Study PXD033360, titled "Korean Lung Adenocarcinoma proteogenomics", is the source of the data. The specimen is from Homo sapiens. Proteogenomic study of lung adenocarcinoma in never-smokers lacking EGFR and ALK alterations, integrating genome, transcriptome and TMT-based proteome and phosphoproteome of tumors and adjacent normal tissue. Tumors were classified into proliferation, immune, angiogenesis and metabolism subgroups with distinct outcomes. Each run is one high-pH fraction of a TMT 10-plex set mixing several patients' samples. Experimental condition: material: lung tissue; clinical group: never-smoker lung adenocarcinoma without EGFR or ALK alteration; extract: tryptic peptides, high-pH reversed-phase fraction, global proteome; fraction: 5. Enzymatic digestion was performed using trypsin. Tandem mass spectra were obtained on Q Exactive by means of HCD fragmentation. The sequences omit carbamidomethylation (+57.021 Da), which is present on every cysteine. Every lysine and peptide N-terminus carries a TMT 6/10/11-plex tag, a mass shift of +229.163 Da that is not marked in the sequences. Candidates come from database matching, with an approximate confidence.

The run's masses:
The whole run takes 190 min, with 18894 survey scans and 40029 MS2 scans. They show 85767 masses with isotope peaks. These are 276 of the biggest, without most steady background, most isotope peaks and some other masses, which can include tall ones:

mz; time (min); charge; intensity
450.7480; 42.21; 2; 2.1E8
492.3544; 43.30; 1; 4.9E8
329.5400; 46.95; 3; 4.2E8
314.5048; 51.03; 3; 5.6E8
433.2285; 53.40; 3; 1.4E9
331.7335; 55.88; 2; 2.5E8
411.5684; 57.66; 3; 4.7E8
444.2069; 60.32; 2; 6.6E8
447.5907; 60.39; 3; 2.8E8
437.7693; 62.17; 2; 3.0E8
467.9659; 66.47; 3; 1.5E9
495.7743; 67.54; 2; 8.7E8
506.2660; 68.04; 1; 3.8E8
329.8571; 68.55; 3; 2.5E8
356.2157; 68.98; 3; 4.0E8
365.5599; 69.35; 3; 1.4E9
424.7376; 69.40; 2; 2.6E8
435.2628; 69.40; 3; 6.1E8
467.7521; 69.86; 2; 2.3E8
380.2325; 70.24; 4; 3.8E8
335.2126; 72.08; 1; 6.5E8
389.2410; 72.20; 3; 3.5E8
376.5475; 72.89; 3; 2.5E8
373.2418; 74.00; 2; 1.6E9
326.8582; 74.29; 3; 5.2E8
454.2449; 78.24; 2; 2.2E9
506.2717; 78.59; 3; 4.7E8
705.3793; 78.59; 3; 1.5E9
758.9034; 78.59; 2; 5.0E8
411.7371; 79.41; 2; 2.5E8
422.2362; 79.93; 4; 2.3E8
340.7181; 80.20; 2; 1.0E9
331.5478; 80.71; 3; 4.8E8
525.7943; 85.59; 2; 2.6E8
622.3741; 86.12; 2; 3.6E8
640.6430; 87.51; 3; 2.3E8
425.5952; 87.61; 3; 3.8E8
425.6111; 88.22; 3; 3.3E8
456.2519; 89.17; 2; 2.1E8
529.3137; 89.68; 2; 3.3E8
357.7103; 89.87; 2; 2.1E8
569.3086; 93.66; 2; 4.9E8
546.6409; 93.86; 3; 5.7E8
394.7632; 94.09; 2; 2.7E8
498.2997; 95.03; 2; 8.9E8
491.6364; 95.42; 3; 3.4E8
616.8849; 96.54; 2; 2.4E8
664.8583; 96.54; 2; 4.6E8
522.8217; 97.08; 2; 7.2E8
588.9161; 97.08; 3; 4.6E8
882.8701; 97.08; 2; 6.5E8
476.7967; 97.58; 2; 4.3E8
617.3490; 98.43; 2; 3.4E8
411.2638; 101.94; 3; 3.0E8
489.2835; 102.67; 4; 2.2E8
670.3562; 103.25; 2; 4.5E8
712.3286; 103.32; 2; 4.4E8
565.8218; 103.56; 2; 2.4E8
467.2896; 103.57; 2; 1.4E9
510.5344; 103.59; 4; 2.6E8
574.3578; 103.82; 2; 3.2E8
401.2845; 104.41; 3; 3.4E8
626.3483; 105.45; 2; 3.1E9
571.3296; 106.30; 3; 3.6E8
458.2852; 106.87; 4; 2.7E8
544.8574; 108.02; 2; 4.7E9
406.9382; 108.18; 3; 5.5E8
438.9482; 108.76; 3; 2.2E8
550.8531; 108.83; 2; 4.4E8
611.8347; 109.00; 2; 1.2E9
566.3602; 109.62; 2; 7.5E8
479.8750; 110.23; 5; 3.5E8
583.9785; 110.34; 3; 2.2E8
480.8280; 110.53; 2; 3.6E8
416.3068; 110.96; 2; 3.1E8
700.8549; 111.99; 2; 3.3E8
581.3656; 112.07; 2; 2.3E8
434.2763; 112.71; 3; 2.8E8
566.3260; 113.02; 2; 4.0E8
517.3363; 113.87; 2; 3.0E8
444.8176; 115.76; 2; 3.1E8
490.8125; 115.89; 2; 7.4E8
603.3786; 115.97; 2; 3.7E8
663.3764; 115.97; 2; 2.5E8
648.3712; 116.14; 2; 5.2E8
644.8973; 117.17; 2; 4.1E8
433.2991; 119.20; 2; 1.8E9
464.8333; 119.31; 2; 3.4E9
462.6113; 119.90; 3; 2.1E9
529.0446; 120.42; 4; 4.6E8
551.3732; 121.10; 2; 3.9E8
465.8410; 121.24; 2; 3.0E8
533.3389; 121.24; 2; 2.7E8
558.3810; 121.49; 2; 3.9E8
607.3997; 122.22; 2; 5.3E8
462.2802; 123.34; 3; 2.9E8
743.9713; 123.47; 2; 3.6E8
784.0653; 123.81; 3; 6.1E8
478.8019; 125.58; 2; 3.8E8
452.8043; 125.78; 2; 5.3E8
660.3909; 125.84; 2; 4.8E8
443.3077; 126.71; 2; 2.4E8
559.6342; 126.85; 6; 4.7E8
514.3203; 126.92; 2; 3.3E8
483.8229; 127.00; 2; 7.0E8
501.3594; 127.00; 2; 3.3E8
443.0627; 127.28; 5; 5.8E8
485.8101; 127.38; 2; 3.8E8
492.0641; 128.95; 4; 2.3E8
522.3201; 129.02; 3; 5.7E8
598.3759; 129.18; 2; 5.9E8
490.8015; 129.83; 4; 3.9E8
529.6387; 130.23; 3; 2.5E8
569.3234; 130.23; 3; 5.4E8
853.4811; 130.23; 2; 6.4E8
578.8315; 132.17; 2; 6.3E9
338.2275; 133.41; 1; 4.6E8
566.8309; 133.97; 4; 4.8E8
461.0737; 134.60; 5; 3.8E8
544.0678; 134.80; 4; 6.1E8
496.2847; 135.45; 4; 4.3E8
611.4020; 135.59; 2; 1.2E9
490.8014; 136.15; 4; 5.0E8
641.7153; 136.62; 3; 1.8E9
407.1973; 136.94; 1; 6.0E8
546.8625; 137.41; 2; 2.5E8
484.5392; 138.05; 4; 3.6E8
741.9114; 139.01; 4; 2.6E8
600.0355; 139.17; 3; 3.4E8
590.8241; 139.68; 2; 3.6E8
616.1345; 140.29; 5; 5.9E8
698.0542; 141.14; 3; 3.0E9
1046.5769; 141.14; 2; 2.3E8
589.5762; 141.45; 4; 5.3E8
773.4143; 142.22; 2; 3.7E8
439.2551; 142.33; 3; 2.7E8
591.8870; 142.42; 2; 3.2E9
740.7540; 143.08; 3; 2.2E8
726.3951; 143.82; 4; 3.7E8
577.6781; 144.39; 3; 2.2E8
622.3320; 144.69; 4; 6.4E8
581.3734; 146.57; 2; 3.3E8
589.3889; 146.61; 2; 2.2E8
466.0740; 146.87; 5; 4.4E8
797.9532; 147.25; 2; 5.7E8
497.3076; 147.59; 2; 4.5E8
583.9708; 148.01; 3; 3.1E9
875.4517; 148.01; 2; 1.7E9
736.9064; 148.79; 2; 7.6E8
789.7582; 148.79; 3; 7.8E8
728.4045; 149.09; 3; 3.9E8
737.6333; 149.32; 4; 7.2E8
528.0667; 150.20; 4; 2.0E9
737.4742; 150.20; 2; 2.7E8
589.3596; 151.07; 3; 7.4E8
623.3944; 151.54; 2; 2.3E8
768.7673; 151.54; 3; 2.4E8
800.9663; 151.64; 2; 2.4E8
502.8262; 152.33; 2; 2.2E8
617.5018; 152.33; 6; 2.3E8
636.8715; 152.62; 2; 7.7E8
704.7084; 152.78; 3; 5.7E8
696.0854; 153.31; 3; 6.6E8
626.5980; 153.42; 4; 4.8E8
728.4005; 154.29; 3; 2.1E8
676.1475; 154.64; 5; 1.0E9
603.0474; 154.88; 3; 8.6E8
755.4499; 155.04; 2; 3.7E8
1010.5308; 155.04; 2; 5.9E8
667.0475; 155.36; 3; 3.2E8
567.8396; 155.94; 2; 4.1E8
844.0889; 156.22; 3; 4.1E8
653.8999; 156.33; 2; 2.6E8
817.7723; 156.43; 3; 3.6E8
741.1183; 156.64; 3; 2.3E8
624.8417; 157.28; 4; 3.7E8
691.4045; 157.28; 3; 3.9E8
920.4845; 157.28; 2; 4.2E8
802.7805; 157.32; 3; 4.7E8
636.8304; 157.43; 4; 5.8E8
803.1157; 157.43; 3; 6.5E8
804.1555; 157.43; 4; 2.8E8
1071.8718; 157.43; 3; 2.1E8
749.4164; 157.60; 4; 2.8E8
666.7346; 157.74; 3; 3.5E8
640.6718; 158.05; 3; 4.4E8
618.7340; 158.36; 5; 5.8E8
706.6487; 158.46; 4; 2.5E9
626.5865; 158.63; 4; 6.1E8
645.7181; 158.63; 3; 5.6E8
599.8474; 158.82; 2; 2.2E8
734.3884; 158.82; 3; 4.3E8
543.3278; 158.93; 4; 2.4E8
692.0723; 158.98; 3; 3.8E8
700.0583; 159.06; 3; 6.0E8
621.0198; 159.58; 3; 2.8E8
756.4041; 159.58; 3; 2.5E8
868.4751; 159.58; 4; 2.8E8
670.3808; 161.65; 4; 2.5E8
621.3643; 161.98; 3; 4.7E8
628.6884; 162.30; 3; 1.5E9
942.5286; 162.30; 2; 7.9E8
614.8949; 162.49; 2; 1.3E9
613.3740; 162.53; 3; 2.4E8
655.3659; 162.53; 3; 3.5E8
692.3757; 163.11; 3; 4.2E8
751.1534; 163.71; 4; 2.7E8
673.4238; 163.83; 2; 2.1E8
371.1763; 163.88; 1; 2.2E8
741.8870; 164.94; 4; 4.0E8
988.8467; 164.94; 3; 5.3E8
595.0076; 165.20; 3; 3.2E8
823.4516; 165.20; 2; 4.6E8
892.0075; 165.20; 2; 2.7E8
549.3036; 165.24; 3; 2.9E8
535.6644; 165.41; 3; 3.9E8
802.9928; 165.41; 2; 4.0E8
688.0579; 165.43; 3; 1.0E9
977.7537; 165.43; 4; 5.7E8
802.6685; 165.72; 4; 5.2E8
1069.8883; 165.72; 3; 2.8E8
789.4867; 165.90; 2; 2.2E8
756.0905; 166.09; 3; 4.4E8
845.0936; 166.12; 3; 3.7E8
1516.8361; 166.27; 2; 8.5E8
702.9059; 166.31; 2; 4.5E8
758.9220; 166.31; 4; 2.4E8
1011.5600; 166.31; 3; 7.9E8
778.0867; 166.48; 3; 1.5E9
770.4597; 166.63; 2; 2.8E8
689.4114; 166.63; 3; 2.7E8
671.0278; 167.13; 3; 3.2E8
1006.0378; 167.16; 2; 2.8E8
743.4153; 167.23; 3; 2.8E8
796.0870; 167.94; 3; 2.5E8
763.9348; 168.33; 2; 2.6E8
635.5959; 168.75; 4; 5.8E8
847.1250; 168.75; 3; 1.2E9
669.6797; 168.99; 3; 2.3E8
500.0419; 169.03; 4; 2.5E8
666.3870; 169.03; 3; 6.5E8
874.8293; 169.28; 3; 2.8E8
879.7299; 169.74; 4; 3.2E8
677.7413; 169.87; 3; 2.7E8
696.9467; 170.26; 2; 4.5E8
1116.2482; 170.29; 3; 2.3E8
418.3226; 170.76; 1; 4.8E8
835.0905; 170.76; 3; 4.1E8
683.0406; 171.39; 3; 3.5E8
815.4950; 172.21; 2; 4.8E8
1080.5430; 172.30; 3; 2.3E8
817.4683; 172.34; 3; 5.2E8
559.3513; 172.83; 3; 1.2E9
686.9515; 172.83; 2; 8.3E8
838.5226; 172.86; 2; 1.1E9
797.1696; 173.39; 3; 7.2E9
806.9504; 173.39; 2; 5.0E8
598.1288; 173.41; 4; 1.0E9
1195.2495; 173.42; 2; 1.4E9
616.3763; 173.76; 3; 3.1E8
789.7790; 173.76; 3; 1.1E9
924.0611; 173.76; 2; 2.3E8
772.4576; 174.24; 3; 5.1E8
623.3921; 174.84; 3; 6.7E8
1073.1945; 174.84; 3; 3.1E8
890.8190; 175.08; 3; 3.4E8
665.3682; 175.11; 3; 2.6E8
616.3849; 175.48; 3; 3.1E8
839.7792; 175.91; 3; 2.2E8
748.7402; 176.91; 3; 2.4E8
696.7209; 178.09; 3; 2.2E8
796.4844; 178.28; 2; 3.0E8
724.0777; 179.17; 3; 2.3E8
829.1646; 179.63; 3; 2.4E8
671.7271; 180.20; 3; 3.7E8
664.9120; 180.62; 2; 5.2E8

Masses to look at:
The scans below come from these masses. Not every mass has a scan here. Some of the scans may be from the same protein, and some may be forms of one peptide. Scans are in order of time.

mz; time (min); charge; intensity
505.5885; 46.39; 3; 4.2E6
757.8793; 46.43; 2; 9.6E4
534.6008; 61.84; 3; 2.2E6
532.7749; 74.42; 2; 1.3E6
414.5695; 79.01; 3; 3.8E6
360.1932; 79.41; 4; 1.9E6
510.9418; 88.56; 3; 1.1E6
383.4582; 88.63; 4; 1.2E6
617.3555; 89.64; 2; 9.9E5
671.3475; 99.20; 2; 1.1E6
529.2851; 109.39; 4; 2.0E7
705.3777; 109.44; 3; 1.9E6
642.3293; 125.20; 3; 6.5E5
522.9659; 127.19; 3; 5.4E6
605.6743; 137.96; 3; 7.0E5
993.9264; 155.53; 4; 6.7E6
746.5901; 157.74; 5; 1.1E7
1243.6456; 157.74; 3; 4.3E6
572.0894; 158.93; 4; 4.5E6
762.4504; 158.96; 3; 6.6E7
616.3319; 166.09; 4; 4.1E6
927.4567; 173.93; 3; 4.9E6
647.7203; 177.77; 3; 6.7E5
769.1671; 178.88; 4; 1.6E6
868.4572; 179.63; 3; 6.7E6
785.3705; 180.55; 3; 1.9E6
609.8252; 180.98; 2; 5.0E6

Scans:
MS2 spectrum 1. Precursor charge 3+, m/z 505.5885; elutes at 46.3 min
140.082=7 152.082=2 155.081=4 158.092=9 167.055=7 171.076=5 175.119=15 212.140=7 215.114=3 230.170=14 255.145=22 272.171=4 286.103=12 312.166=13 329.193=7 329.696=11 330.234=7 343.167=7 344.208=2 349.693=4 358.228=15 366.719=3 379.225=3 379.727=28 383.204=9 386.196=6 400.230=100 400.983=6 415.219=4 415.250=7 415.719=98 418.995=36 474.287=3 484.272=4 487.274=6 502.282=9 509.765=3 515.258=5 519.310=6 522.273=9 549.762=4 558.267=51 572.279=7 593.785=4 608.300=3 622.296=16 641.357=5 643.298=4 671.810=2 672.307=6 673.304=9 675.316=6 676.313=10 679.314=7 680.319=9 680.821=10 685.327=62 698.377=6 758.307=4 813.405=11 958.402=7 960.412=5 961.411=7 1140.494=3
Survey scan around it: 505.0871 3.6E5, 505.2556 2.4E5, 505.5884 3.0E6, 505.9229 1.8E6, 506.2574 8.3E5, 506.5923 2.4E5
Top hit: QGSRGDP[+15.9949]GDAGPR (90%)
Ion assignments: [(155.081, "int. GP"), (158.092, "y1-NH3"), (171.076, "int. P[+15.9949]G"), (175.119, "y1"), (230.170, "tag ion"), (255.145, "y2-NH3"), (272.171, "y2"), (286.103, "int. GDP[+15.9949]"), (312.166, "y3-NH3"), (329.193, "y3"), (329.696, "b4 2+"), (330.234, "a1"), (343.167, "y7 2+"), (349.693, "b5-NH3 2+"), (358.228, "b1"), (383.204, "y4-NH3"), (400.230, "y4"), (415.250, "b2"), (415.719, "b6 2+"), (474.287, "a3"), (484.272, "b3-H2O"), (502.282, "b3"), (515.258, "y5"), (558.267, "b9 2+"), (572.279, "y6"), (593.785, "b10 2+"), (622.296, "b11 2+"), (641.357, "b4-NH3"), (685.327, "y7"), (698.377, "b5-NH3"), (813.405, "b6-NH3"), (1140.494, "y12-NH3")]

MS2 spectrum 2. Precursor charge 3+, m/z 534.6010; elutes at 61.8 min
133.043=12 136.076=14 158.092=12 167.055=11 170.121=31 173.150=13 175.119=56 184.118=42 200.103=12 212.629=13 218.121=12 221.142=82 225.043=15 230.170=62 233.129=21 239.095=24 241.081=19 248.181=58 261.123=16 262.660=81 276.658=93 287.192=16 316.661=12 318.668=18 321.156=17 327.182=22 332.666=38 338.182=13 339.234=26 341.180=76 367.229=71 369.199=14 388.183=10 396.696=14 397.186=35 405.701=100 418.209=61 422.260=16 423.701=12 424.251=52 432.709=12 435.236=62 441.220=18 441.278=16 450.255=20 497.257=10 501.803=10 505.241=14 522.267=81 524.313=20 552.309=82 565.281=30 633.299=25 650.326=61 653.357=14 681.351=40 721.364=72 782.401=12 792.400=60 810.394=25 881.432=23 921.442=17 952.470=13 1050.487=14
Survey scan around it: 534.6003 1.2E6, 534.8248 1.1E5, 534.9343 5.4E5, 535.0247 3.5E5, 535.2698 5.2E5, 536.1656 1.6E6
Top hit: HGQEEAAQSPYR (99%)
Ion assignments: [(136.076, "imm. Y"), (158.092, "y1-NH3"), (175.119, "y1"), (184.118, "b1 2+"), (200.103, "int. AQ"), (212.629, "b2 2+"), (218.121, "y3 2+"), (230.170, "tag ion"), (233.129, "int. PY-CO"), (261.123, "int. PY"), (276.658, "b3 2+"), (316.661, "y5-H2O 2+"), (321.156, "y2-NH3"), (332.666, "b4-NH3 2+"), (338.182, "y2"), (339.234, "a1"), (341.180, "b4 2+"), (367.229, "b1"), (396.696, "b5-H2O 2+"), (397.186, "b5-NH3 2+"), (405.701, "b5 2+"), (418.209, "y3-NH3"), (424.251, "b2"), (432.709, "b6-NH3 2+"), (435.236, "y3"), (441.220, "b6 2+"), (505.241, "y4-NH3"), (522.267, "y4"), (524.313, "a3"), (552.309, "b3"), (633.299, "y5-NH3"), (650.326, "y5"), (653.357, "a4"), (681.351, "b4"), (721.364, "y6"), (782.401, "a5"), (792.400, "y7"), (810.394, "b5"), (881.432, "b6"), (921.442, "y8"), (952.470, "b7"), (1050.487, "y9")]

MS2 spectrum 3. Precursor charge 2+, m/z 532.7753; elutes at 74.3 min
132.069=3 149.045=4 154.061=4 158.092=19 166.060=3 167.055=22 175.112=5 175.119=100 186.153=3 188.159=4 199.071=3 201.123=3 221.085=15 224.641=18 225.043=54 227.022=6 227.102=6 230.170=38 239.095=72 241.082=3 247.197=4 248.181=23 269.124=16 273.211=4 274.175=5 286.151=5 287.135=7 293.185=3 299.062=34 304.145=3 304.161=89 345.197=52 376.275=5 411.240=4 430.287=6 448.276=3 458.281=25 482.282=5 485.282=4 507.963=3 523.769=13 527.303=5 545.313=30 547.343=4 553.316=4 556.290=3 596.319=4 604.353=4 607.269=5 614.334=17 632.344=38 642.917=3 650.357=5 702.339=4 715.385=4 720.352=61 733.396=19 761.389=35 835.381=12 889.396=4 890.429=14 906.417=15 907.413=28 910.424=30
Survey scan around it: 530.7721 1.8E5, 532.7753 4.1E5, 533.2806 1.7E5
Top hit: DLSSEER (99%)
Ion assignments: [(158.092, "y1-NH3"), (175.119, "y1"), (201.123, "int. LS"), (230.170, "tag ion"), (286.151, "y2-H2O"), (287.135, "y2-NH3"), (304.161, "y2"), (345.197, "b1"), (430.287, "a2"), (458.281, "b2"), (523.769, "precursor-H2O 2+"), (527.303, "b3-H2O"), (545.313, "b3"), (604.353, "a4"), (607.269, "y5"), (614.334, "b4-H2O"), (632.344, "b4"), (702.339, "y6-H2O"), (720.352, "y6"), (733.396, "a5"), (761.389, "b5"), (890.429, "b6")]

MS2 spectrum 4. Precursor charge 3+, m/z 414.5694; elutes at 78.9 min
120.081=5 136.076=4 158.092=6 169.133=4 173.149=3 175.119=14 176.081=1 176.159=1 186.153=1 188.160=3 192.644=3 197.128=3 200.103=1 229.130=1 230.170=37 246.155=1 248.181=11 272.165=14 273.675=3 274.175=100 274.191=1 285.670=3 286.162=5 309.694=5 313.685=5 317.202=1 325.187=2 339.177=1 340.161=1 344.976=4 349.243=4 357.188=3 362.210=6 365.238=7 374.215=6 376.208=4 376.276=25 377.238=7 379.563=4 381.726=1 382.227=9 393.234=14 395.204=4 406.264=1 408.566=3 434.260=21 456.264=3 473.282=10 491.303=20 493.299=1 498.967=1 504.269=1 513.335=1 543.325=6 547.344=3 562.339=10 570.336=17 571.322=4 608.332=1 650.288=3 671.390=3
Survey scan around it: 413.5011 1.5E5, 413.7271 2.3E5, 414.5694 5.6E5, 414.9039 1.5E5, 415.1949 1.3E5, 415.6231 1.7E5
Top hit: FGHTPVQAR (99%)
Ion assignments: [(120.081, "imm. F"), (158.092, "y1-NH3"), (175.119, "y1"), (229.130, "y2-NH3"), (230.170, "tag ion"), (246.155, "y2"), (285.670, "y5 2+"), (286.162, "b3 2+"), (325.187, "int. PVQ"), (349.243, "a1"), (357.188, "y3-NH3"), (374.215, "y3"), (376.208, "b5-H2O 2+"), (377.238, "b1"), (406.264, "a2"), (408.566, "precursor-H2O 3+"), (434.260, "b2"), (473.282, "y4"), (543.325, "a3"), (570.336, "y5"), (571.322, "b3"), (671.390, "y6")]

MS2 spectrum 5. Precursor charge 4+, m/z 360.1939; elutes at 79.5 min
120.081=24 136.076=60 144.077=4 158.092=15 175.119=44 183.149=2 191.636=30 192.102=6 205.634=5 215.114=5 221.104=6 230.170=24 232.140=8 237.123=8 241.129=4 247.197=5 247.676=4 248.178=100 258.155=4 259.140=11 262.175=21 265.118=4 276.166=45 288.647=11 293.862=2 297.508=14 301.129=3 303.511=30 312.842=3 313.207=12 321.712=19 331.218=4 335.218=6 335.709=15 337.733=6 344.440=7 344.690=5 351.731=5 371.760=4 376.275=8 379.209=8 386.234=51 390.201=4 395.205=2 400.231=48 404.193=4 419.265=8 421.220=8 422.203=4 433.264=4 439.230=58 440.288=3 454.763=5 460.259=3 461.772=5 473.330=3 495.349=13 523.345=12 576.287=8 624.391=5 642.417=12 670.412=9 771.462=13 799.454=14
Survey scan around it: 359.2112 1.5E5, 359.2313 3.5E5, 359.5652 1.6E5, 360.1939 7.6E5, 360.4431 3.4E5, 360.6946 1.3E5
Top hit: unknown

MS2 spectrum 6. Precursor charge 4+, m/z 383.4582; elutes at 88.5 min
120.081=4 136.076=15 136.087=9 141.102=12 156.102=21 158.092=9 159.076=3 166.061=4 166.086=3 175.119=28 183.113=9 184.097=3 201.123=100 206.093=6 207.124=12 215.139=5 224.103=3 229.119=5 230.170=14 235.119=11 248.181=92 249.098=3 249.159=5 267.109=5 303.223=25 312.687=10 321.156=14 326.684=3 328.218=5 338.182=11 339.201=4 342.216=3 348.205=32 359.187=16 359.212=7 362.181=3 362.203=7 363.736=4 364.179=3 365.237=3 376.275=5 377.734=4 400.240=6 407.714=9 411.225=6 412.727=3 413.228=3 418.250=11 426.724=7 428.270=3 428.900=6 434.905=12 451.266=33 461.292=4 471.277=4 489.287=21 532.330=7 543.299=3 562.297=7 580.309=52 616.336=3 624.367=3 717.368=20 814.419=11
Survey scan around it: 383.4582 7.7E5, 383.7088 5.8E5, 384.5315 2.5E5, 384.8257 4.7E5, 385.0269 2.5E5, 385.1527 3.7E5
Top hit: DIASTPHELYR (99%)
Ion assignments: [(136.076, "imm. Y"), (158.092, "y1-NH3"), (175.119, "y1"), (230.170, "tag ion"), (321.156, "y2-NH3"), (338.182, "y2"), (359.187, "y5 2+"), (407.714, "y6 2+"), (451.266, "y3"), (562.297, "y4-H2O"), (580.309, "y4"), (717.368, "y5"), (814.419, "y6")]

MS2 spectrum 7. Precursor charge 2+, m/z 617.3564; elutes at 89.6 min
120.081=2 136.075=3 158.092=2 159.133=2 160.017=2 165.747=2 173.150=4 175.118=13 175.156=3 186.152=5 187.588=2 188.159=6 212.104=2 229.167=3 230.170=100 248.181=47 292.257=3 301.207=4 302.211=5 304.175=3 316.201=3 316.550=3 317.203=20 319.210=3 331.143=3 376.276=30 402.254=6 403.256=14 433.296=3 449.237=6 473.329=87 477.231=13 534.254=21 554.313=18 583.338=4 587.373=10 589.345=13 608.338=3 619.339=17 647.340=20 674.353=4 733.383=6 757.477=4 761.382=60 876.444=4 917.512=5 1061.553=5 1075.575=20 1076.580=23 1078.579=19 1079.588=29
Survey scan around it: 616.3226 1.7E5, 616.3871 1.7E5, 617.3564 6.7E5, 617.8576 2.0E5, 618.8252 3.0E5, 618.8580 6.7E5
Top hit: SCGLNPK (99%)
Ion assignments: [(212.104, "int. NP"), (230.170, "tag ion"), (317.203, "b1"), (331.143, "int. CGL"), (376.276, "y1"), (449.237, "a2"), (473.329, "y2"), (477.231, "b2"), (534.254, "b3"), (587.373, "y3"), (647.340, "b4"), (733.383, "a5"), (757.477, "y5"), (761.382, "b5"), (917.512, "y6")]

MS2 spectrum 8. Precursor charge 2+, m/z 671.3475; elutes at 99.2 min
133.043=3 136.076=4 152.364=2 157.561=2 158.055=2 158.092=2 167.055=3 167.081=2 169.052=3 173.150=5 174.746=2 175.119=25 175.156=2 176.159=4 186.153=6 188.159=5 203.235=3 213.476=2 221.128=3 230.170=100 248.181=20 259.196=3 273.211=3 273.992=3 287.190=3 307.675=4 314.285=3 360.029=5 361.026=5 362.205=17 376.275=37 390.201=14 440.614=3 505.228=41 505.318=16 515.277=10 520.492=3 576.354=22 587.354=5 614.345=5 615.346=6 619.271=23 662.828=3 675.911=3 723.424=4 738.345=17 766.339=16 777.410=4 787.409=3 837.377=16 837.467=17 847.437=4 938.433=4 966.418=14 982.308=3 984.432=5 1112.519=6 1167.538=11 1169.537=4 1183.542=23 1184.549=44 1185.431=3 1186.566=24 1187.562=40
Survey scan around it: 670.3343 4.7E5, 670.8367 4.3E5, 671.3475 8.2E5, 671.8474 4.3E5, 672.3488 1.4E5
Top hit: CDNFAEK (99%)
Ion assignments: [(133.043, "imm. C(cam)"), (230.170, "tag ion"), (362.205, "a1"), (376.275, "y1"), (390.201, "b1"), (505.228, "b2"), (505.318, "y2"), (576.354, "y3"), (619.271, "b3"), (662.828, "precursor-NH3 2+"), (723.424, "y4"), (738.345, "a4"), (766.339, "b4"), (837.377, "b5"), (837.467, "y5"), (966.418, "b6")]

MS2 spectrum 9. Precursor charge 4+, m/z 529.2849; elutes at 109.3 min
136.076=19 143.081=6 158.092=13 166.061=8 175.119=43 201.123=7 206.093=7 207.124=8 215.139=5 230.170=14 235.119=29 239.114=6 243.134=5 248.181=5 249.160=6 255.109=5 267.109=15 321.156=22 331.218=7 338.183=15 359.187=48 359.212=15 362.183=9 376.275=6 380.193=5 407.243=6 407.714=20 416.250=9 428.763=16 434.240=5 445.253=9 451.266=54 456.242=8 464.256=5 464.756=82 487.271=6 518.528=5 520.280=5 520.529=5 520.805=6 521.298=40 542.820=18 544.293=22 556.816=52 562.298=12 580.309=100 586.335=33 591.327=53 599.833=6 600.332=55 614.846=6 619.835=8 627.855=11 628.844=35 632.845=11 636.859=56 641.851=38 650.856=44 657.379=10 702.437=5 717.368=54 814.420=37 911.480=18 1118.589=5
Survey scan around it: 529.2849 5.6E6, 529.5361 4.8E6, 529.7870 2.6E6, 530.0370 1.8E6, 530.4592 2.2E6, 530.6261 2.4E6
Against scan 6, this peptide measures about 583.31 Da heavier. The peaks in common include scan 6's y1, y2, y3, y4, y5, y5 2+, y6 and y6 2+.
Top hit: EQGLRDIASTPHELYR (99%)
Ion assignments: [(136.076, "imm. Y"), (158.092, "y1-NH3"), (175.119, "y1"), (207.124, "int. PH-CO"), (215.139, "int. EL-CO"), (230.170, "tag ion"), (235.119, "int. PH"), (239.114, "int. HE-CO"), (243.134, "int. EL"), (267.109, "int. HE"), (321.156, "y2-NH3"), (331.218, "a1"), (338.183, "y2"), (359.187, "y5 2+"), (359.212, "b1"), (362.183, "int. HEL-H2O"), (380.193, "int. HEL"), (407.243, "b5 2+"), (407.714, "y6 2+"), (434.240, "y3-NH3"), (451.266, "y3"), (456.242, "b6-NH3 2+"), (464.756, "b6 2+"), (487.271, "b2"), (521.298, "b7 2+"), (544.293, "b3"), (556.816, "b8 2+"), (562.298, "y4-H2O"), (580.309, "y4"), (591.327, "b9-H2O 2+"), (600.332, "b9 2+"), (641.851, "b10-H2O 2+"), (650.856, "b10 2+"), (657.379, "b4"), (717.368, "y5"), (814.420, "y6"), (911.480, "b6-NH3")]

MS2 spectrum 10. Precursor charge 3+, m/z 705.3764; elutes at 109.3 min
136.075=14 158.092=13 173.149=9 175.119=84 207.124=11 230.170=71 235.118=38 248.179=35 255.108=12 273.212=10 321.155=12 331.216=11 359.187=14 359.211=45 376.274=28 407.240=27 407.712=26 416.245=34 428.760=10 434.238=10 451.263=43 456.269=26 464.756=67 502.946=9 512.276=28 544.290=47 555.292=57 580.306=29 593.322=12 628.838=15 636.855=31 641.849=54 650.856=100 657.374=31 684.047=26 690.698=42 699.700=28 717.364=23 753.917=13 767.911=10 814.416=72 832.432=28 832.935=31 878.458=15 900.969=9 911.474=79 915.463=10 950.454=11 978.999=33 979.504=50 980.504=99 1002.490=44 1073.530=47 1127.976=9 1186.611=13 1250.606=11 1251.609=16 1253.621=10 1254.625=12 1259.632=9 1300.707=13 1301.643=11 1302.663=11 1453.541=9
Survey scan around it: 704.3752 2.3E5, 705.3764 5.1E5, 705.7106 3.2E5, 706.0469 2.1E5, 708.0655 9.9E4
The same neutral mass as scan 9, in a different charge state and at about the same time. Recurring here: that scan's b10 2+, y1, y3, y4, y5, y5 2+, y6 and y6 2+.
Top hit: EQGLRDIASTPHELYR (99%)
Ion assignments: [(136.075, "imm. Y"), (158.092, "y1-NH3"), (175.119, "y1"), (207.124, "int. PH-CO"), (230.170, "tag ion"), (235.118, "int. PH"), (321.155, "y2-NH3"), (331.216, "a1"), (359.187, "y5 2+"), (359.211, "b1"), (407.240, "b5 2+"), (407.712, "y6 2+"), (434.238, "y3-NH3"), (451.263, "y3"), (464.756, "b6 2+"), (544.290, "b3"), (580.306, "y4"), (641.849, "b10-H2O 2+"), (650.856, "b10 2+"), (657.374, "b4"), (699.700, "precursor-NH3 3+"), (717.364, "y5"), (767.911, "b12 2+"), (814.416, "y6"), (832.432, "b13 2+"), (832.935, "b13 2+ M+1"), (878.458, "y15 2+"), (911.474, "b6-NH3"), (915.463, "y7"), (1002.490, "y8"), (1073.530, "y9"), (1186.611, "y10"), (1300.707, "b10"), (1301.643, "y11")]

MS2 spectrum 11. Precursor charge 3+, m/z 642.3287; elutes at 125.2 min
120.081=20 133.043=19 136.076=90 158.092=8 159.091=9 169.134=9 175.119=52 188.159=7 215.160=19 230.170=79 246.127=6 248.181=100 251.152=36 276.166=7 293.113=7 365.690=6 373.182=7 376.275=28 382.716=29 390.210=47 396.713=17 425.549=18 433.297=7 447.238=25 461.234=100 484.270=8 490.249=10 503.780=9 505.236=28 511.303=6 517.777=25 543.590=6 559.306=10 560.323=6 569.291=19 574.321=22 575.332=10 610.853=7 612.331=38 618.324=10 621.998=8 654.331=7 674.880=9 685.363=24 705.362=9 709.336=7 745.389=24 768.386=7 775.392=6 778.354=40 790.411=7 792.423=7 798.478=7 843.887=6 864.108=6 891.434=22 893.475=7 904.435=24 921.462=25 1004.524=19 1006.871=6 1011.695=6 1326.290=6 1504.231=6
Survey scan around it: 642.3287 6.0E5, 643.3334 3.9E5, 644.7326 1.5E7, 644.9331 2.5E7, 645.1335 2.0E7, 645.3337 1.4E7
Top hit: RDQYELLCLDNTR (99%)
Ion assignments: [(133.043, "imm. C(cam)"), (136.076, "imm. Y"), (158.092, "y1-NH3"), (175.119, "y1"), (230.170, "tag ion"), (251.152, "b2 2+"), (276.166, "y2"), (293.113, "int. YE"), (373.182, "y3-NH3"), (390.210, "y3"), (396.713, "b4 2+"), (461.234, "b5 2+"), (484.270, "b2-NH3"), (505.236, "y4"), (517.777, "b6 2+"), (574.321, "b7 2+"), (612.331, "b3-NH3"), (618.324, "y5"), (654.331, "b8 2+"), (768.386, "b10 2+"), (775.392, "b4-NH3"), (778.354, "y6"), (792.423, "b4"), (891.434, "y7"), (904.435, "b5-NH3"), (921.462, "b5"), (1004.524, "y8")]

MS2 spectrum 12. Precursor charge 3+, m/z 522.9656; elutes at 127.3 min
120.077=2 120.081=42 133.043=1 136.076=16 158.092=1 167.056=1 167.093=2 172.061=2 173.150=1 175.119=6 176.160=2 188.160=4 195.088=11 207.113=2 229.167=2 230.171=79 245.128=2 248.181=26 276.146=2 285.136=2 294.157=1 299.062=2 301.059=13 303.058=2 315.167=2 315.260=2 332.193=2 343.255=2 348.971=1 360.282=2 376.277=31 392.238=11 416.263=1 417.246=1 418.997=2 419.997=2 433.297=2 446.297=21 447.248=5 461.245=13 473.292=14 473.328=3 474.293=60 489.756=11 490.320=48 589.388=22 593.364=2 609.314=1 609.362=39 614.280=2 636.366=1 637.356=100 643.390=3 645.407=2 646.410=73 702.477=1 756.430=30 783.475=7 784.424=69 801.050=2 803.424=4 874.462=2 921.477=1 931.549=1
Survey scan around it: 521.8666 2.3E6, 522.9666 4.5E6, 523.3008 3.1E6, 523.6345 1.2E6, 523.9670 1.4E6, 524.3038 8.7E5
Top hit: PFYFHGVNK (99%)
Ion assignments: [(120.081, "imm. F"), (136.076, "imm. Y"), (167.093, "int. HG-CO"), (195.088, "int. HG"), (230.171, "tag ion"), (285.136, "int. FH"), (294.157, "int. HGV"), (376.277, "y1"), (392.238, "y5 2+"), (446.297, "a2"), (461.245, "b5 2+"), (473.292, "y2-NH3"), (474.293, "b2"), (489.756, "b6 2+"), (490.320, "y2"), (589.388, "y3"), (609.362, "a3"), (637.356, "b3"), (646.410, "y4"), (756.430, "a4"), (783.475, "y5"), (784.424, "b4"), (921.477, "b5")]

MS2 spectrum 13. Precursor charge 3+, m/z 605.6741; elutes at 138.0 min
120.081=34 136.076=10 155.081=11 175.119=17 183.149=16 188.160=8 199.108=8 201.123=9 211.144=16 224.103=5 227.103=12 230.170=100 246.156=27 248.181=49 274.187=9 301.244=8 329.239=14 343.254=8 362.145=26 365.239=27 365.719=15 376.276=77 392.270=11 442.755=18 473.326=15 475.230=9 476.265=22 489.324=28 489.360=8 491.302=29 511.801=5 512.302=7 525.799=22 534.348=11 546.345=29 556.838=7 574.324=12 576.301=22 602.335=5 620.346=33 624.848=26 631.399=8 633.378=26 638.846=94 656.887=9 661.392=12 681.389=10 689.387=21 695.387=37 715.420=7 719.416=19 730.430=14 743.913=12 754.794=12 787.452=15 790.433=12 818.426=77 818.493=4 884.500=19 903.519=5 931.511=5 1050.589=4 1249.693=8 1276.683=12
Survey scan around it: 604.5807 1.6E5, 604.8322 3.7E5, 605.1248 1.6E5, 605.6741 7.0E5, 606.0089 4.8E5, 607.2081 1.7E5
Top hit: VSCLEIPGPSGP[+15.9949]K (75%)
Ion assignments: [(230.170, "tag ion"), (301.244, "a1"), (329.239, "b1"), (365.719, "y5 2+"), (376.276, "y1"), (442.755, "y7 2+"), (489.324, "y2"), (546.345, "y3"), (576.301, "b3"), (633.378, "y4"), (661.392, "a4"), (689.387, "b4"), (730.430, "y5"), (787.452, "y6"), (790.433, "a5"), (818.426, "b5"), (884.500, "y7"), (903.519, "a6"), (931.511, "b6")]

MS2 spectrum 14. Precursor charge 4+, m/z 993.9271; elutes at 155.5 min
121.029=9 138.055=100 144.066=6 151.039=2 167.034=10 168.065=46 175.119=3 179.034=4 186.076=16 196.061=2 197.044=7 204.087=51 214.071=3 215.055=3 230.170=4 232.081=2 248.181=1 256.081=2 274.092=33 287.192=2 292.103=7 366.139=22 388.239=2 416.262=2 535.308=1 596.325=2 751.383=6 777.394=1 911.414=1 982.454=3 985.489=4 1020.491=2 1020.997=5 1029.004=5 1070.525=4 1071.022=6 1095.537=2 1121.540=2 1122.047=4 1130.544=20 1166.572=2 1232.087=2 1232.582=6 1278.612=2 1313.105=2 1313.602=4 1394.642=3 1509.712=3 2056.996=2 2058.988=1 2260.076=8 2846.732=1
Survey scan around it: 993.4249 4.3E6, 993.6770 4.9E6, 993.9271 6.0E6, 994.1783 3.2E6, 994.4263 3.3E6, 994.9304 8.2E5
Top hit: GTFTDCALAN[+1913.6770]MTEQIR via the M+2 peak (90%)
Ion assignments: [(138.055, "HexNAc fragment oxonium"), (144.066, "HexNAc fragment oxonium"), (168.065, "HexNAc-2H2O oxonium"), (175.119, "y1"), (186.076, "HexNAc-H2O oxonium"), (204.087, "HexNAc oxonium"), (230.170, "tag ion"), (274.092, "NeuAc-H2O oxonium"), (287.192, "b1"), (292.103, "NeuAc oxonium"), (366.139, "HexHexNAc oxonium"), (388.239, "b2"), (416.262, "y3"), (535.308, "b3"), (751.383, "b5"), (777.394, "y6"), (911.414, "b6"), (982.454, "b7"), (1029.004, "Y0 2+"), (1095.537, "b8"), (1130.544, "Y1 2+"), (1166.572, "b9"), (1232.087, "Y2 2+"), (1232.582, "Y2 2+ M+1"), (1313.105, "Y3 2+"), (1313.602, "Y3 2+ M+1"), (2056.996, "Y0"), (2260.076, "Y1")]

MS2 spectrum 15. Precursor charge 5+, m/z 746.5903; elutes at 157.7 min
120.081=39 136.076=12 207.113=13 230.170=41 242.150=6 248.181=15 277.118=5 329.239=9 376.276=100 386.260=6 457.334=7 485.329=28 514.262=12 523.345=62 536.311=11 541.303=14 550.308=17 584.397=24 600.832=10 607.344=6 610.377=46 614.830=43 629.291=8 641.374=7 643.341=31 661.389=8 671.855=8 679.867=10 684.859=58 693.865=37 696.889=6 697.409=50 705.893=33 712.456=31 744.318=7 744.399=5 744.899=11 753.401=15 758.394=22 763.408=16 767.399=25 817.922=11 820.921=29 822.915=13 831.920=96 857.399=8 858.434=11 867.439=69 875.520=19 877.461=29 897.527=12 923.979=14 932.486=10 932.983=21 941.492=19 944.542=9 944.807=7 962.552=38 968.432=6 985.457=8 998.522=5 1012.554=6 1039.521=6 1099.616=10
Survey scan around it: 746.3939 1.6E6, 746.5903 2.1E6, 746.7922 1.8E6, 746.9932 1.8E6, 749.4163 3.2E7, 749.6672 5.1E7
Top hit: VGVVQYSHEGTFEAIQLDDERIDSLSSFK via the M+1 peak (99%)
Ion assignments: [(120.081, "imm. F"), (136.076, "imm. Y"), (230.170, "tag ion"), (242.150, "int. IQ"), (277.118, "int. FE"), (329.239, "b1"), (376.276, "y1"), (386.260, "b2"), (457.334, "a3"), (485.329, "b3"), (514.262, "int. DERI"), (523.345, "y2"), (541.303, "b8-H2O 2+"), (550.308, "b8 2+"), (584.397, "b4"), (610.377, "y3"), (614.830, "b9 2+"), (641.374, "y9 2+"), (643.341, "b10 2+"), (684.859, "b11-H2O 2+"), (693.865, "b11 2+"), (696.889, "y10-H2O 2+"), (697.409, "y4"), (705.893, "y10 2+"), (712.456, "b5"), (758.394, "b12-H2O 2+"), (763.408, "y11 2+"), (767.399, "b12 2+"), (820.921, "y12 2+"), (822.915, "b13-H2O 2+"), (831.920, "b13 2+"), (858.434, "b14-H2O 2+"), (867.439, "b14 2+"), (875.520, "b6"), (877.461, "y13 2+"), (897.527, "y6"), (923.979, "b15 2+"), (932.486, "y14-H2O 2+"), (932.983, "y14-NH3 2+"), (941.492, "y14 2+"), (944.542, "b7-H2O"), (962.552, "b7"), (1012.554, "y7"), (1099.616, "b8")]

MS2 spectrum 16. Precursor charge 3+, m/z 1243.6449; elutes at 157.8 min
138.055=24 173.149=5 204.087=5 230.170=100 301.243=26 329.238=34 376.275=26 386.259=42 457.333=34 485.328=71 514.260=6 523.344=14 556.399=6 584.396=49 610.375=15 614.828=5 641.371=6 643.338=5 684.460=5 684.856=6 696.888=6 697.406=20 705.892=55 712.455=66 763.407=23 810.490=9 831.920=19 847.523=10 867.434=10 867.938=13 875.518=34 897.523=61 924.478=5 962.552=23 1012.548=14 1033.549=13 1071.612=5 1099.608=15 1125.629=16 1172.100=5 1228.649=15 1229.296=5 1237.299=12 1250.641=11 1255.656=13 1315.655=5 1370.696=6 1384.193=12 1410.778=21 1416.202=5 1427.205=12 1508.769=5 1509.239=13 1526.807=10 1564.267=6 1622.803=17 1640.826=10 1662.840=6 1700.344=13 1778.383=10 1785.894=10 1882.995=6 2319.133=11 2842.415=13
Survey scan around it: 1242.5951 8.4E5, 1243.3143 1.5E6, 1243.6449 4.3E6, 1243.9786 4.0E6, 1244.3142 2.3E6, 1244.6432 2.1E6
Top hit: VGVVQYSHEGTFEAIQLDDERIDSLSSFK via the M+1 peak (90%)
Ion assignments: [(230.170, "tag ion"), (301.243, "a1"), (329.238, "b1"), (376.275, "y1"), (386.259, "b2"), (457.333, "a3"), (485.328, "b3"), (514.260, "int. DERI"), (523.344, "y2"), (556.399, "a4"), (584.396, "b4"), (610.375, "y3"), (614.828, "b9 2+"), (641.371, "y9 2+"), (643.338, "b10 2+"), (684.460, "a5"), (684.856, "b11-H2O 2+"), (696.888, "y10-H2O 2+"), (697.406, "y4"), (705.892, "y10 2+"), (712.455, "b5"), (763.407, "y11 2+"), (810.490, "y5"), (831.920, "b13 2+"), (847.523, "a6"), (867.434, "b14 2+"), (867.938, "b14 2+ M+1"), (875.518, "b6"), (897.523, "y6"), (962.552, "b7"), (1012.548, "y7"), (1033.549, "y16 2+"), (1071.612, "a8"), (1099.608, "b8"), (1125.629, "y8"), (1228.649, "b9"), (1237.299, "precursor-H2O 3+"), (1250.641, "y20 2+"), (1410.778, "y10"), (1416.202, "b23 2+"), (1427.205, "y23 2+"), (1564.267, "y25-NH3 2+"), (1640.826, "y12"), (1662.840, "b13"), (1700.344, "y28 2+")]

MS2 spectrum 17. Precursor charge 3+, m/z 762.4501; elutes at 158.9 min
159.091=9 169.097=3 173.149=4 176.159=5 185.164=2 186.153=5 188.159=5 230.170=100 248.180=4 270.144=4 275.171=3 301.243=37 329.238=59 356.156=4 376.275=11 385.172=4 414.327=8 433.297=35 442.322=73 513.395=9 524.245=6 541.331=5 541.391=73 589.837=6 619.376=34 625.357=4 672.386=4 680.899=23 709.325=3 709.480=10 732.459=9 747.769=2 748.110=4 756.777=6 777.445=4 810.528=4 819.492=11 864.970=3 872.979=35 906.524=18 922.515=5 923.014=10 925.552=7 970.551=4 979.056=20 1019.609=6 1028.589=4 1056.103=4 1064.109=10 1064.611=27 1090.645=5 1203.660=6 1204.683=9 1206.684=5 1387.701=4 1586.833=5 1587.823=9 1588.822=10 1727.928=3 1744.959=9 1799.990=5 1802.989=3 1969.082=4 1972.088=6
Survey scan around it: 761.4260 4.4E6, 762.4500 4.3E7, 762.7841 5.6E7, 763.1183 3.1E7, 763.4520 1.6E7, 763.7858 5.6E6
Top hit: VLVPATDRNALSSLWGK (99%)
Ion assignments: [(159.091, "imm. W"), (169.097, "int. PA"), (230.170, "tag ion"), (270.144, "int. PAT"), (301.243, "a1"), (329.238, "b1"), (376.275, "y1"), (385.172, "int. PATD"), (414.327, "a2"), (433.297, "y2"), (442.322, "b2"), (513.395, "a3"), (541.331, "b8 2+"), (541.391, "b3"), (589.837, "b9-NH3 2+"), (619.376, "y3"), (625.357, "b10-NH3 2+"), (672.386, "y10-NH3 2+"), (680.899, "y10 2+"), (709.480, "b5"), (732.459, "y4"), (756.777, "precursor-NH3 3+"), (777.445, "b13 2+"), (810.528, "b6"), (819.492, "y5"), (872.979, "y14 2+"), (906.524, "y6"), (922.515, "y15 2+"), (923.014, "y15 2+ M+1"), (925.552, "b7"), (970.551, "y16-NH3 2+"), (979.056, "y16 2+"), (1019.609, "y7"), (1090.645, "y8"), (1204.683, "y9"), (1727.928, "y14-NH3"), (1744.959, "y14")]

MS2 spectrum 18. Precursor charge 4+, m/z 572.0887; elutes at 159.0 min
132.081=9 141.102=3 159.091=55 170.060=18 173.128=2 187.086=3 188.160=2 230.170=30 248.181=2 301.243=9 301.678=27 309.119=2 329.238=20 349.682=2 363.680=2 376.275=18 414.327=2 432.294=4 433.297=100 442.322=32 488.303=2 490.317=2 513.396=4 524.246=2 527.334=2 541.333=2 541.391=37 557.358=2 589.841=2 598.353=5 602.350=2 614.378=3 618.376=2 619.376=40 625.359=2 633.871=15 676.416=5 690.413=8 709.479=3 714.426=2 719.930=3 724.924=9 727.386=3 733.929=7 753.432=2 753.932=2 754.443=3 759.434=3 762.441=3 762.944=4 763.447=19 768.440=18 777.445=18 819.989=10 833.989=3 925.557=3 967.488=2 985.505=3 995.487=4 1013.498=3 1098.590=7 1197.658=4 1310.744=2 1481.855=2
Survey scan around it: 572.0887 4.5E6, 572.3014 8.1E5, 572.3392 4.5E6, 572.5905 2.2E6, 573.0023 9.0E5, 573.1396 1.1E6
The same neutral mass as scan 17, at another charge and at about the same time. Shared peaks include that scan's b3, b5, b7, b8 2+, b13 2+, y1, y2 and y3.
Top hit: VLVPATDRNALSSLWGK (99%)
Ion assignments: [(159.091, "imm. W"), (230.170, "tag ion"), (301.243, "a1"), (301.678, "y3-NH3 2+"), (329.238, "b1"), (376.275, "y1"), (414.327, "a2"), (433.297, "y2"), (442.322, "b2"), (513.396, "a3"), (541.333, "b8 2+"), (541.391, "b3"), (589.841, "b9-NH3 2+"), (598.353, "b9 2+"), (602.350, "y3-NH3"), (619.376, "y3"), (625.359, "b10-NH3 2+"), (633.871, "b10 2+"), (690.413, "b11 2+"), (709.479, "b5"), (724.924, "b12-H2O 2+"), (733.929, "b12 2+"), (768.440, "b13-H2O 2+"), (777.445, "b13 2+"), (833.989, "b14 2+"), (925.557, "b7")]

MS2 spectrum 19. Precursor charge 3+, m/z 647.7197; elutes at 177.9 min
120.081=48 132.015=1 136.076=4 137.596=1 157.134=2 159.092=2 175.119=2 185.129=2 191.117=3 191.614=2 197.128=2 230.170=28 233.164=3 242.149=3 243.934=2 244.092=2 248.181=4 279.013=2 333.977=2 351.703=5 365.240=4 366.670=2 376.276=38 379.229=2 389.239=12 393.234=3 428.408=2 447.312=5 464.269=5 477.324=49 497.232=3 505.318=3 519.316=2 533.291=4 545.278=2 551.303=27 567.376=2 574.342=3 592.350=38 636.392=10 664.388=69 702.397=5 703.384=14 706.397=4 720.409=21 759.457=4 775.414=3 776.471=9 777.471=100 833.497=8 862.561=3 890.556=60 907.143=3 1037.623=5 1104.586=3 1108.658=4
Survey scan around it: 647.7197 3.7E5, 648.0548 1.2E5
Top hit: YASIILFALQDTK (99%)
Ion assignments: [(120.081, "imm. F"), (136.076, "imm. Y"), (157.134, "int. AL-CO"), (185.129, "int. AL"), (230.170, "tag ion"), (242.149, "int. LQ"), (244.092, "int. QD"), (351.703, "y4-H2O 2+"), (365.240, "a1"), (376.276, "y1"), (393.234, "b1"), (464.269, "b2"), (477.324, "y2"), (533.291, "b3-H2O"), (551.303, "b3"), (574.342, "y3-H2O"), (592.350, "y3"), (636.392, "a4"), (664.388, "b4"), (702.397, "y4-H2O"), (703.384, "y4-NH3"), (720.409, "y4"), (759.457, "b5-H2O"), (777.471, "b5"), (833.497, "y5"), (862.561, "a6"), (890.556, "b6"), (1037.623, "b7"), (1108.658, "b8")]

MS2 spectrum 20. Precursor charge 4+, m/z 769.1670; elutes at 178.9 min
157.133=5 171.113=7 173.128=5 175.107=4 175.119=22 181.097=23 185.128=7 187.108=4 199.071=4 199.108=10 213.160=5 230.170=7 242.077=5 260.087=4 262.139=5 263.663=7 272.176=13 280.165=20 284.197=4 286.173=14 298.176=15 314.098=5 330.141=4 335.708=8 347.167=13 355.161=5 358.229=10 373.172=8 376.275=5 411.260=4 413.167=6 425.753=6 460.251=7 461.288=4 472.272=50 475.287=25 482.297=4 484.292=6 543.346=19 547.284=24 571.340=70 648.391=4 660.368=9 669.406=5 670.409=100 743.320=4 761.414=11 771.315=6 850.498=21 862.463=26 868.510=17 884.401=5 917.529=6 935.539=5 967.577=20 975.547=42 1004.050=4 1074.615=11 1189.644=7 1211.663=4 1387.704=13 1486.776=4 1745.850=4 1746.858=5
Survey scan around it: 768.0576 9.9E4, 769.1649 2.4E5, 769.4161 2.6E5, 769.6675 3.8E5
Top hit: QNVVPTVLALGSDVDM[+15.9949]DVLTTLSLGDR (90%)
Ion assignments: [(157.133, "int. LA-CO"), (171.113, "int. LG"), (175.119, "y1"), (181.097, "int. PT-H2O"), (185.128, "int. LA"), (199.108, "int. PT"), (213.160, "int. VL"), (230.170, "tag ion"), (242.077, "int. GSD-H2O"), (260.087, "int. GSD"), (280.165, "int. VPT-H2O"), (284.197, "int. VLA"), (298.176, "int. VPT"), (330.141, "y3-NH3"), (347.167, "y3"), (358.229, "b1"), (373.172, "int. LGSD"), (411.260, "int. PTVL"), (460.251, "y4"), (472.272, "b2"), (482.297, "int. PTVLA"), (543.346, "a3"), (547.284, "y5"), (571.340, "b3"), (660.368, "y6"), (670.409, "b4"), (761.414, "y7"), (850.498, "b6-H2O"), (862.463, "y8"), (868.510, "b6"), (967.577, "b7"), (975.547, "y9"), (1074.615, "y10"), (1189.644, "y11"), (1387.704, "y13-CH4SO"), (1486.776, "y14-CH4SO"), (1745.850, "y17-CH4SO"), (1746.858, "y17-CH4SO M+1")]

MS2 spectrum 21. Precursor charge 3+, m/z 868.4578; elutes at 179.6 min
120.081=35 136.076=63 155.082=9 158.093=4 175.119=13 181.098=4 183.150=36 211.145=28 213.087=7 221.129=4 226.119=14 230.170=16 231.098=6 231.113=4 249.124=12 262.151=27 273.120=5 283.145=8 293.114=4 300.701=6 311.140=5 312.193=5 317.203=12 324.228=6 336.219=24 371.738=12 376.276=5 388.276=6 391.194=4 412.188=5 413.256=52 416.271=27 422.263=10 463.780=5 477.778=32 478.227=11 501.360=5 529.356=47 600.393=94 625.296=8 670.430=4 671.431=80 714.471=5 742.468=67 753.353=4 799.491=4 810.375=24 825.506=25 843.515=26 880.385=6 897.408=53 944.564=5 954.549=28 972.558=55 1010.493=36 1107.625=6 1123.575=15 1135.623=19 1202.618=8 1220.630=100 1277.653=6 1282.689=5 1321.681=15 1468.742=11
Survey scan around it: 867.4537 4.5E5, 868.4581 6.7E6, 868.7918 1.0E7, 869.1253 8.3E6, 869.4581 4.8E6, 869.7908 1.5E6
Top hit: SVLAAATEYFTPLLSGQFSESR (99%)
Ion assignments: [(120.081, "imm. F"), (136.076, "imm. Y"), (158.093, "y1-NH3"), (175.119, "y1"), (183.150, "int. PL-CO"), (211.145, "int. PL"), (213.087, "int. TE-H2O"), (221.129, "int. FT-CO"), (230.170, "tag ion"), (231.098, "int. TE"), (231.113, "int. FT-H2O"), (249.124, "int. FT"), (262.151, "y2"), (273.120, "int. SGQ"), (283.145, "int. YF-CO"), (293.114, "int. EY"), (311.140, "int. YF"), (312.193, "int. TPL"), (317.203, "b1"), (324.228, "int. PLL"), (388.276, "a2"), (391.194, "y3"), (412.188, "int. YFT"), (416.271, "b2"), (478.227, "y4"), (501.360, "a3"), (529.356, "b3"), (600.393, "b4"), (625.296, "y5"), (671.431, "b5"), (714.471, "a6"), (742.468, "b6"), (753.353, "y6"), (810.375, "y7"), (825.506, "b7-H2O"), (843.515, "b7"), (880.385, "y8-NH3"), (897.408, "y8"), (944.564, "a8"), (954.549, "b8-H2O"), (972.558, "b8"), (1010.493, "y9"), (1107.625, "a9"), (1123.575, "y10"), (1135.623, "b9"), (1202.618, "y11-H2O"), (1220.630, "y11"), (1282.689, "b10"), (1321.681, "y12"), (1468.742, "y13")]

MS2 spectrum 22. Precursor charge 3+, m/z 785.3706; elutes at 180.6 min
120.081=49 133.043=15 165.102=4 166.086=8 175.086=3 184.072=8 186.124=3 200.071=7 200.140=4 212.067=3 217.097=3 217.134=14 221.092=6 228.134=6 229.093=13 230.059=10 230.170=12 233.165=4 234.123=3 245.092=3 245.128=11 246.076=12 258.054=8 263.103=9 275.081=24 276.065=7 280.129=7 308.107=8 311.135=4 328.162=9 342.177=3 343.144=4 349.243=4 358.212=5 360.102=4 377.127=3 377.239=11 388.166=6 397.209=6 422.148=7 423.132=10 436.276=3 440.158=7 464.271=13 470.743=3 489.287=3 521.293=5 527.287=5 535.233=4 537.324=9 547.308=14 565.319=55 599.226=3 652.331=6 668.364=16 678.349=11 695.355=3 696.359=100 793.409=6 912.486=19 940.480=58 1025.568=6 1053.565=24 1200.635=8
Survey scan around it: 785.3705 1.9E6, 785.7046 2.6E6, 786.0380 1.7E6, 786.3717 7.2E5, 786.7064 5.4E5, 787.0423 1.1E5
Top hit: FSTMPFLFCNINNVCNF (99%)
Ion assignments: [(120.081, "imm. F"), (133.043, "imm. C(cam)"), (166.086, "y1"), (200.140, "int. NI-CO"), (217.134, "int. PF-CO"), (228.134, "int. NI"), (229.093, "int. NN"), (230.170, "tag ion"), (245.128, "int. PF"), (263.103, "y2-NH3"), (275.081, "int. CN"), (280.129, "y2"), (308.107, "int. FC"), (328.162, "int. NNV"), (342.177, "int. NIN"), (349.243, "a1"), (358.212, "int. PFL"), (377.239, "b1"), (388.166, "int. CNI"), (422.148, "y3-H2O"), (423.132, "y3-NH3"), (436.276, "a2"), (440.158, "y3"), (464.271, "b2"), (535.233, "int. LFCN"), (537.324, "a3"), (547.308, "b3-H2O"), (565.319, "b3"), (668.364, "a4"), (678.349, "b4-H2O"), (696.359, "b4"), (793.409, "b5"), (912.486, "a6"), (940.480, "b6"), (1025.568, "a7"), (1053.565, "b7"), (1200.635, "b8")]

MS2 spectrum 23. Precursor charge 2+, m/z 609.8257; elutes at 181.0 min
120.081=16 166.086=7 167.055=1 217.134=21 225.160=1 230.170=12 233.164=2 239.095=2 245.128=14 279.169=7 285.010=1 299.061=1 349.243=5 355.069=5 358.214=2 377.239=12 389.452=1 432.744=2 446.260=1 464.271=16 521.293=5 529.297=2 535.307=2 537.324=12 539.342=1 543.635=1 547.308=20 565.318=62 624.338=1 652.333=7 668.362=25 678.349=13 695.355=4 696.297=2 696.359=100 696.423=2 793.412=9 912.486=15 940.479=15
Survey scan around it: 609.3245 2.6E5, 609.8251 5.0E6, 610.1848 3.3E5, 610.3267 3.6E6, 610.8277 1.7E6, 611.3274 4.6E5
Relative to scan 22, the neutral mass is about 1135.45 Da lighter. Recurring here: that scan's b1, b2, b3, b4, b5, b6 and y1.
Top hit: FSTMPFLF (99%)
Ion assignments: [(120.081, "imm. F"), (166.086, "y1"), (217.134, "int. PF-CO"), (230.170, "tag ion"), (245.128, "int. PF"), (279.169, "y2"), (349.243, "a1"), (358.214, "int. PFL"), (377.239, "b1"), (446.260, "b2-H2O"), (464.271, "b2"), (537.324, "a3"), (547.308, "b3-H2O"), (565.318, "b3"), (668.362, "a4"), (678.349, "b4-H2O"), (696.359, "b4"), (793.412, "b5"), (912.486, "a6"), (940.479, "b6")]

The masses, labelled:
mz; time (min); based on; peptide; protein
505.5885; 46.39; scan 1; QGSRGDP[+15.9949]GDAGPR; COL6A2
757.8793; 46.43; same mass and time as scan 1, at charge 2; QGSRGDP[+15.9949]GDAGPR; COL6A2
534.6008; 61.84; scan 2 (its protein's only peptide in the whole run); HGQEEAAQSPYR; FBXO6 (rests on one peptide)
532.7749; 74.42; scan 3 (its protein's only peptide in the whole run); DLSSEER; PPIP5K2 (rests on one peptide)
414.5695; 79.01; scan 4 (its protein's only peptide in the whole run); FGHTPVQAR; VNN2 (rests on one peptide)
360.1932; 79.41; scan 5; unassigned; -
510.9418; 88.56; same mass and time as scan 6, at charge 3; DIASTPHELYR; COL6A2
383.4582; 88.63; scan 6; DIASTPHELYR; COL6A2
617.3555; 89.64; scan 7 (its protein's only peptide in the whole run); SCGLNPK; ATRX (rests on one peptide)
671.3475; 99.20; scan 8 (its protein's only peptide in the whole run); CDNFAEK; BCAS3 (rests on one peptide)
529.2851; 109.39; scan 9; EQGLRDIASTPHELYR; COL6A2
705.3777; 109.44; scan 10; EQGLRDIASTPHELYR; COL6A2
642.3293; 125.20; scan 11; RDQYELLCLDNTR; TF
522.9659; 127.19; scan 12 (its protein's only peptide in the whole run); PFYFHGVNK; GUSB (rests on one peptide)
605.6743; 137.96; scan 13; VSCLEIPGPSGP[+15.9949]K (uncertain); COL6A2, if the peptide is right
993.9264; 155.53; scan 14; GTFTDCALAN[+1913.6770]MTEQIR via the M+2 peak; COL6A2
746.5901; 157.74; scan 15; VGVVQYSHEGTFEAIQLDDERIDSLSSFK via the M+1 peak; COL6A2
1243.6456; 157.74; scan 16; VGVVQYSHEGTFEAIQLDDERIDSLSSFK via the M+1 peak; COL6A2
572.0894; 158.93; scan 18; VLVPATDRNALSSLWGK; EIF3E
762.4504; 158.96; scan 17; VLVPATDRNALSSLWGK; EIF3E
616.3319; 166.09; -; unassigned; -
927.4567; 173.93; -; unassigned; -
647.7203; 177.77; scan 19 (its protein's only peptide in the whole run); YASIILFALQDTK; IFI44 (rests on one peptide)
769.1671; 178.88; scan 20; QNVVPTVLALGSDVDM[+15.9949]DVLTTLSLGDR; COL6A2
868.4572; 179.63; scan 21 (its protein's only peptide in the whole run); SVLAAATEYFTPLLSGQFSESR; KLHL11 (rests on one peptide)
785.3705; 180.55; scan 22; FSTMPFLFCNINNVCNF; COL4A1
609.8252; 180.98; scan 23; FSTMPFLF; COL4A1

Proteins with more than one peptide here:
- Scans 1, 6, 9, 10, 14, 15, 16 and 20: 6 peptides of Collagen alpha-2(VI) chain (COL6A2, P12110). These scans cover residues 131-146, 198-213, 486-498, 660-688 and 967-993 of its 1019 residues. Scan 13 may belong here too.
- Scans 22 and 23: 2 peptides of Collagen alpha-1(IV) chain (COL4A1, P02462). These scans cover residues 1497-1513 of its 1669 residues.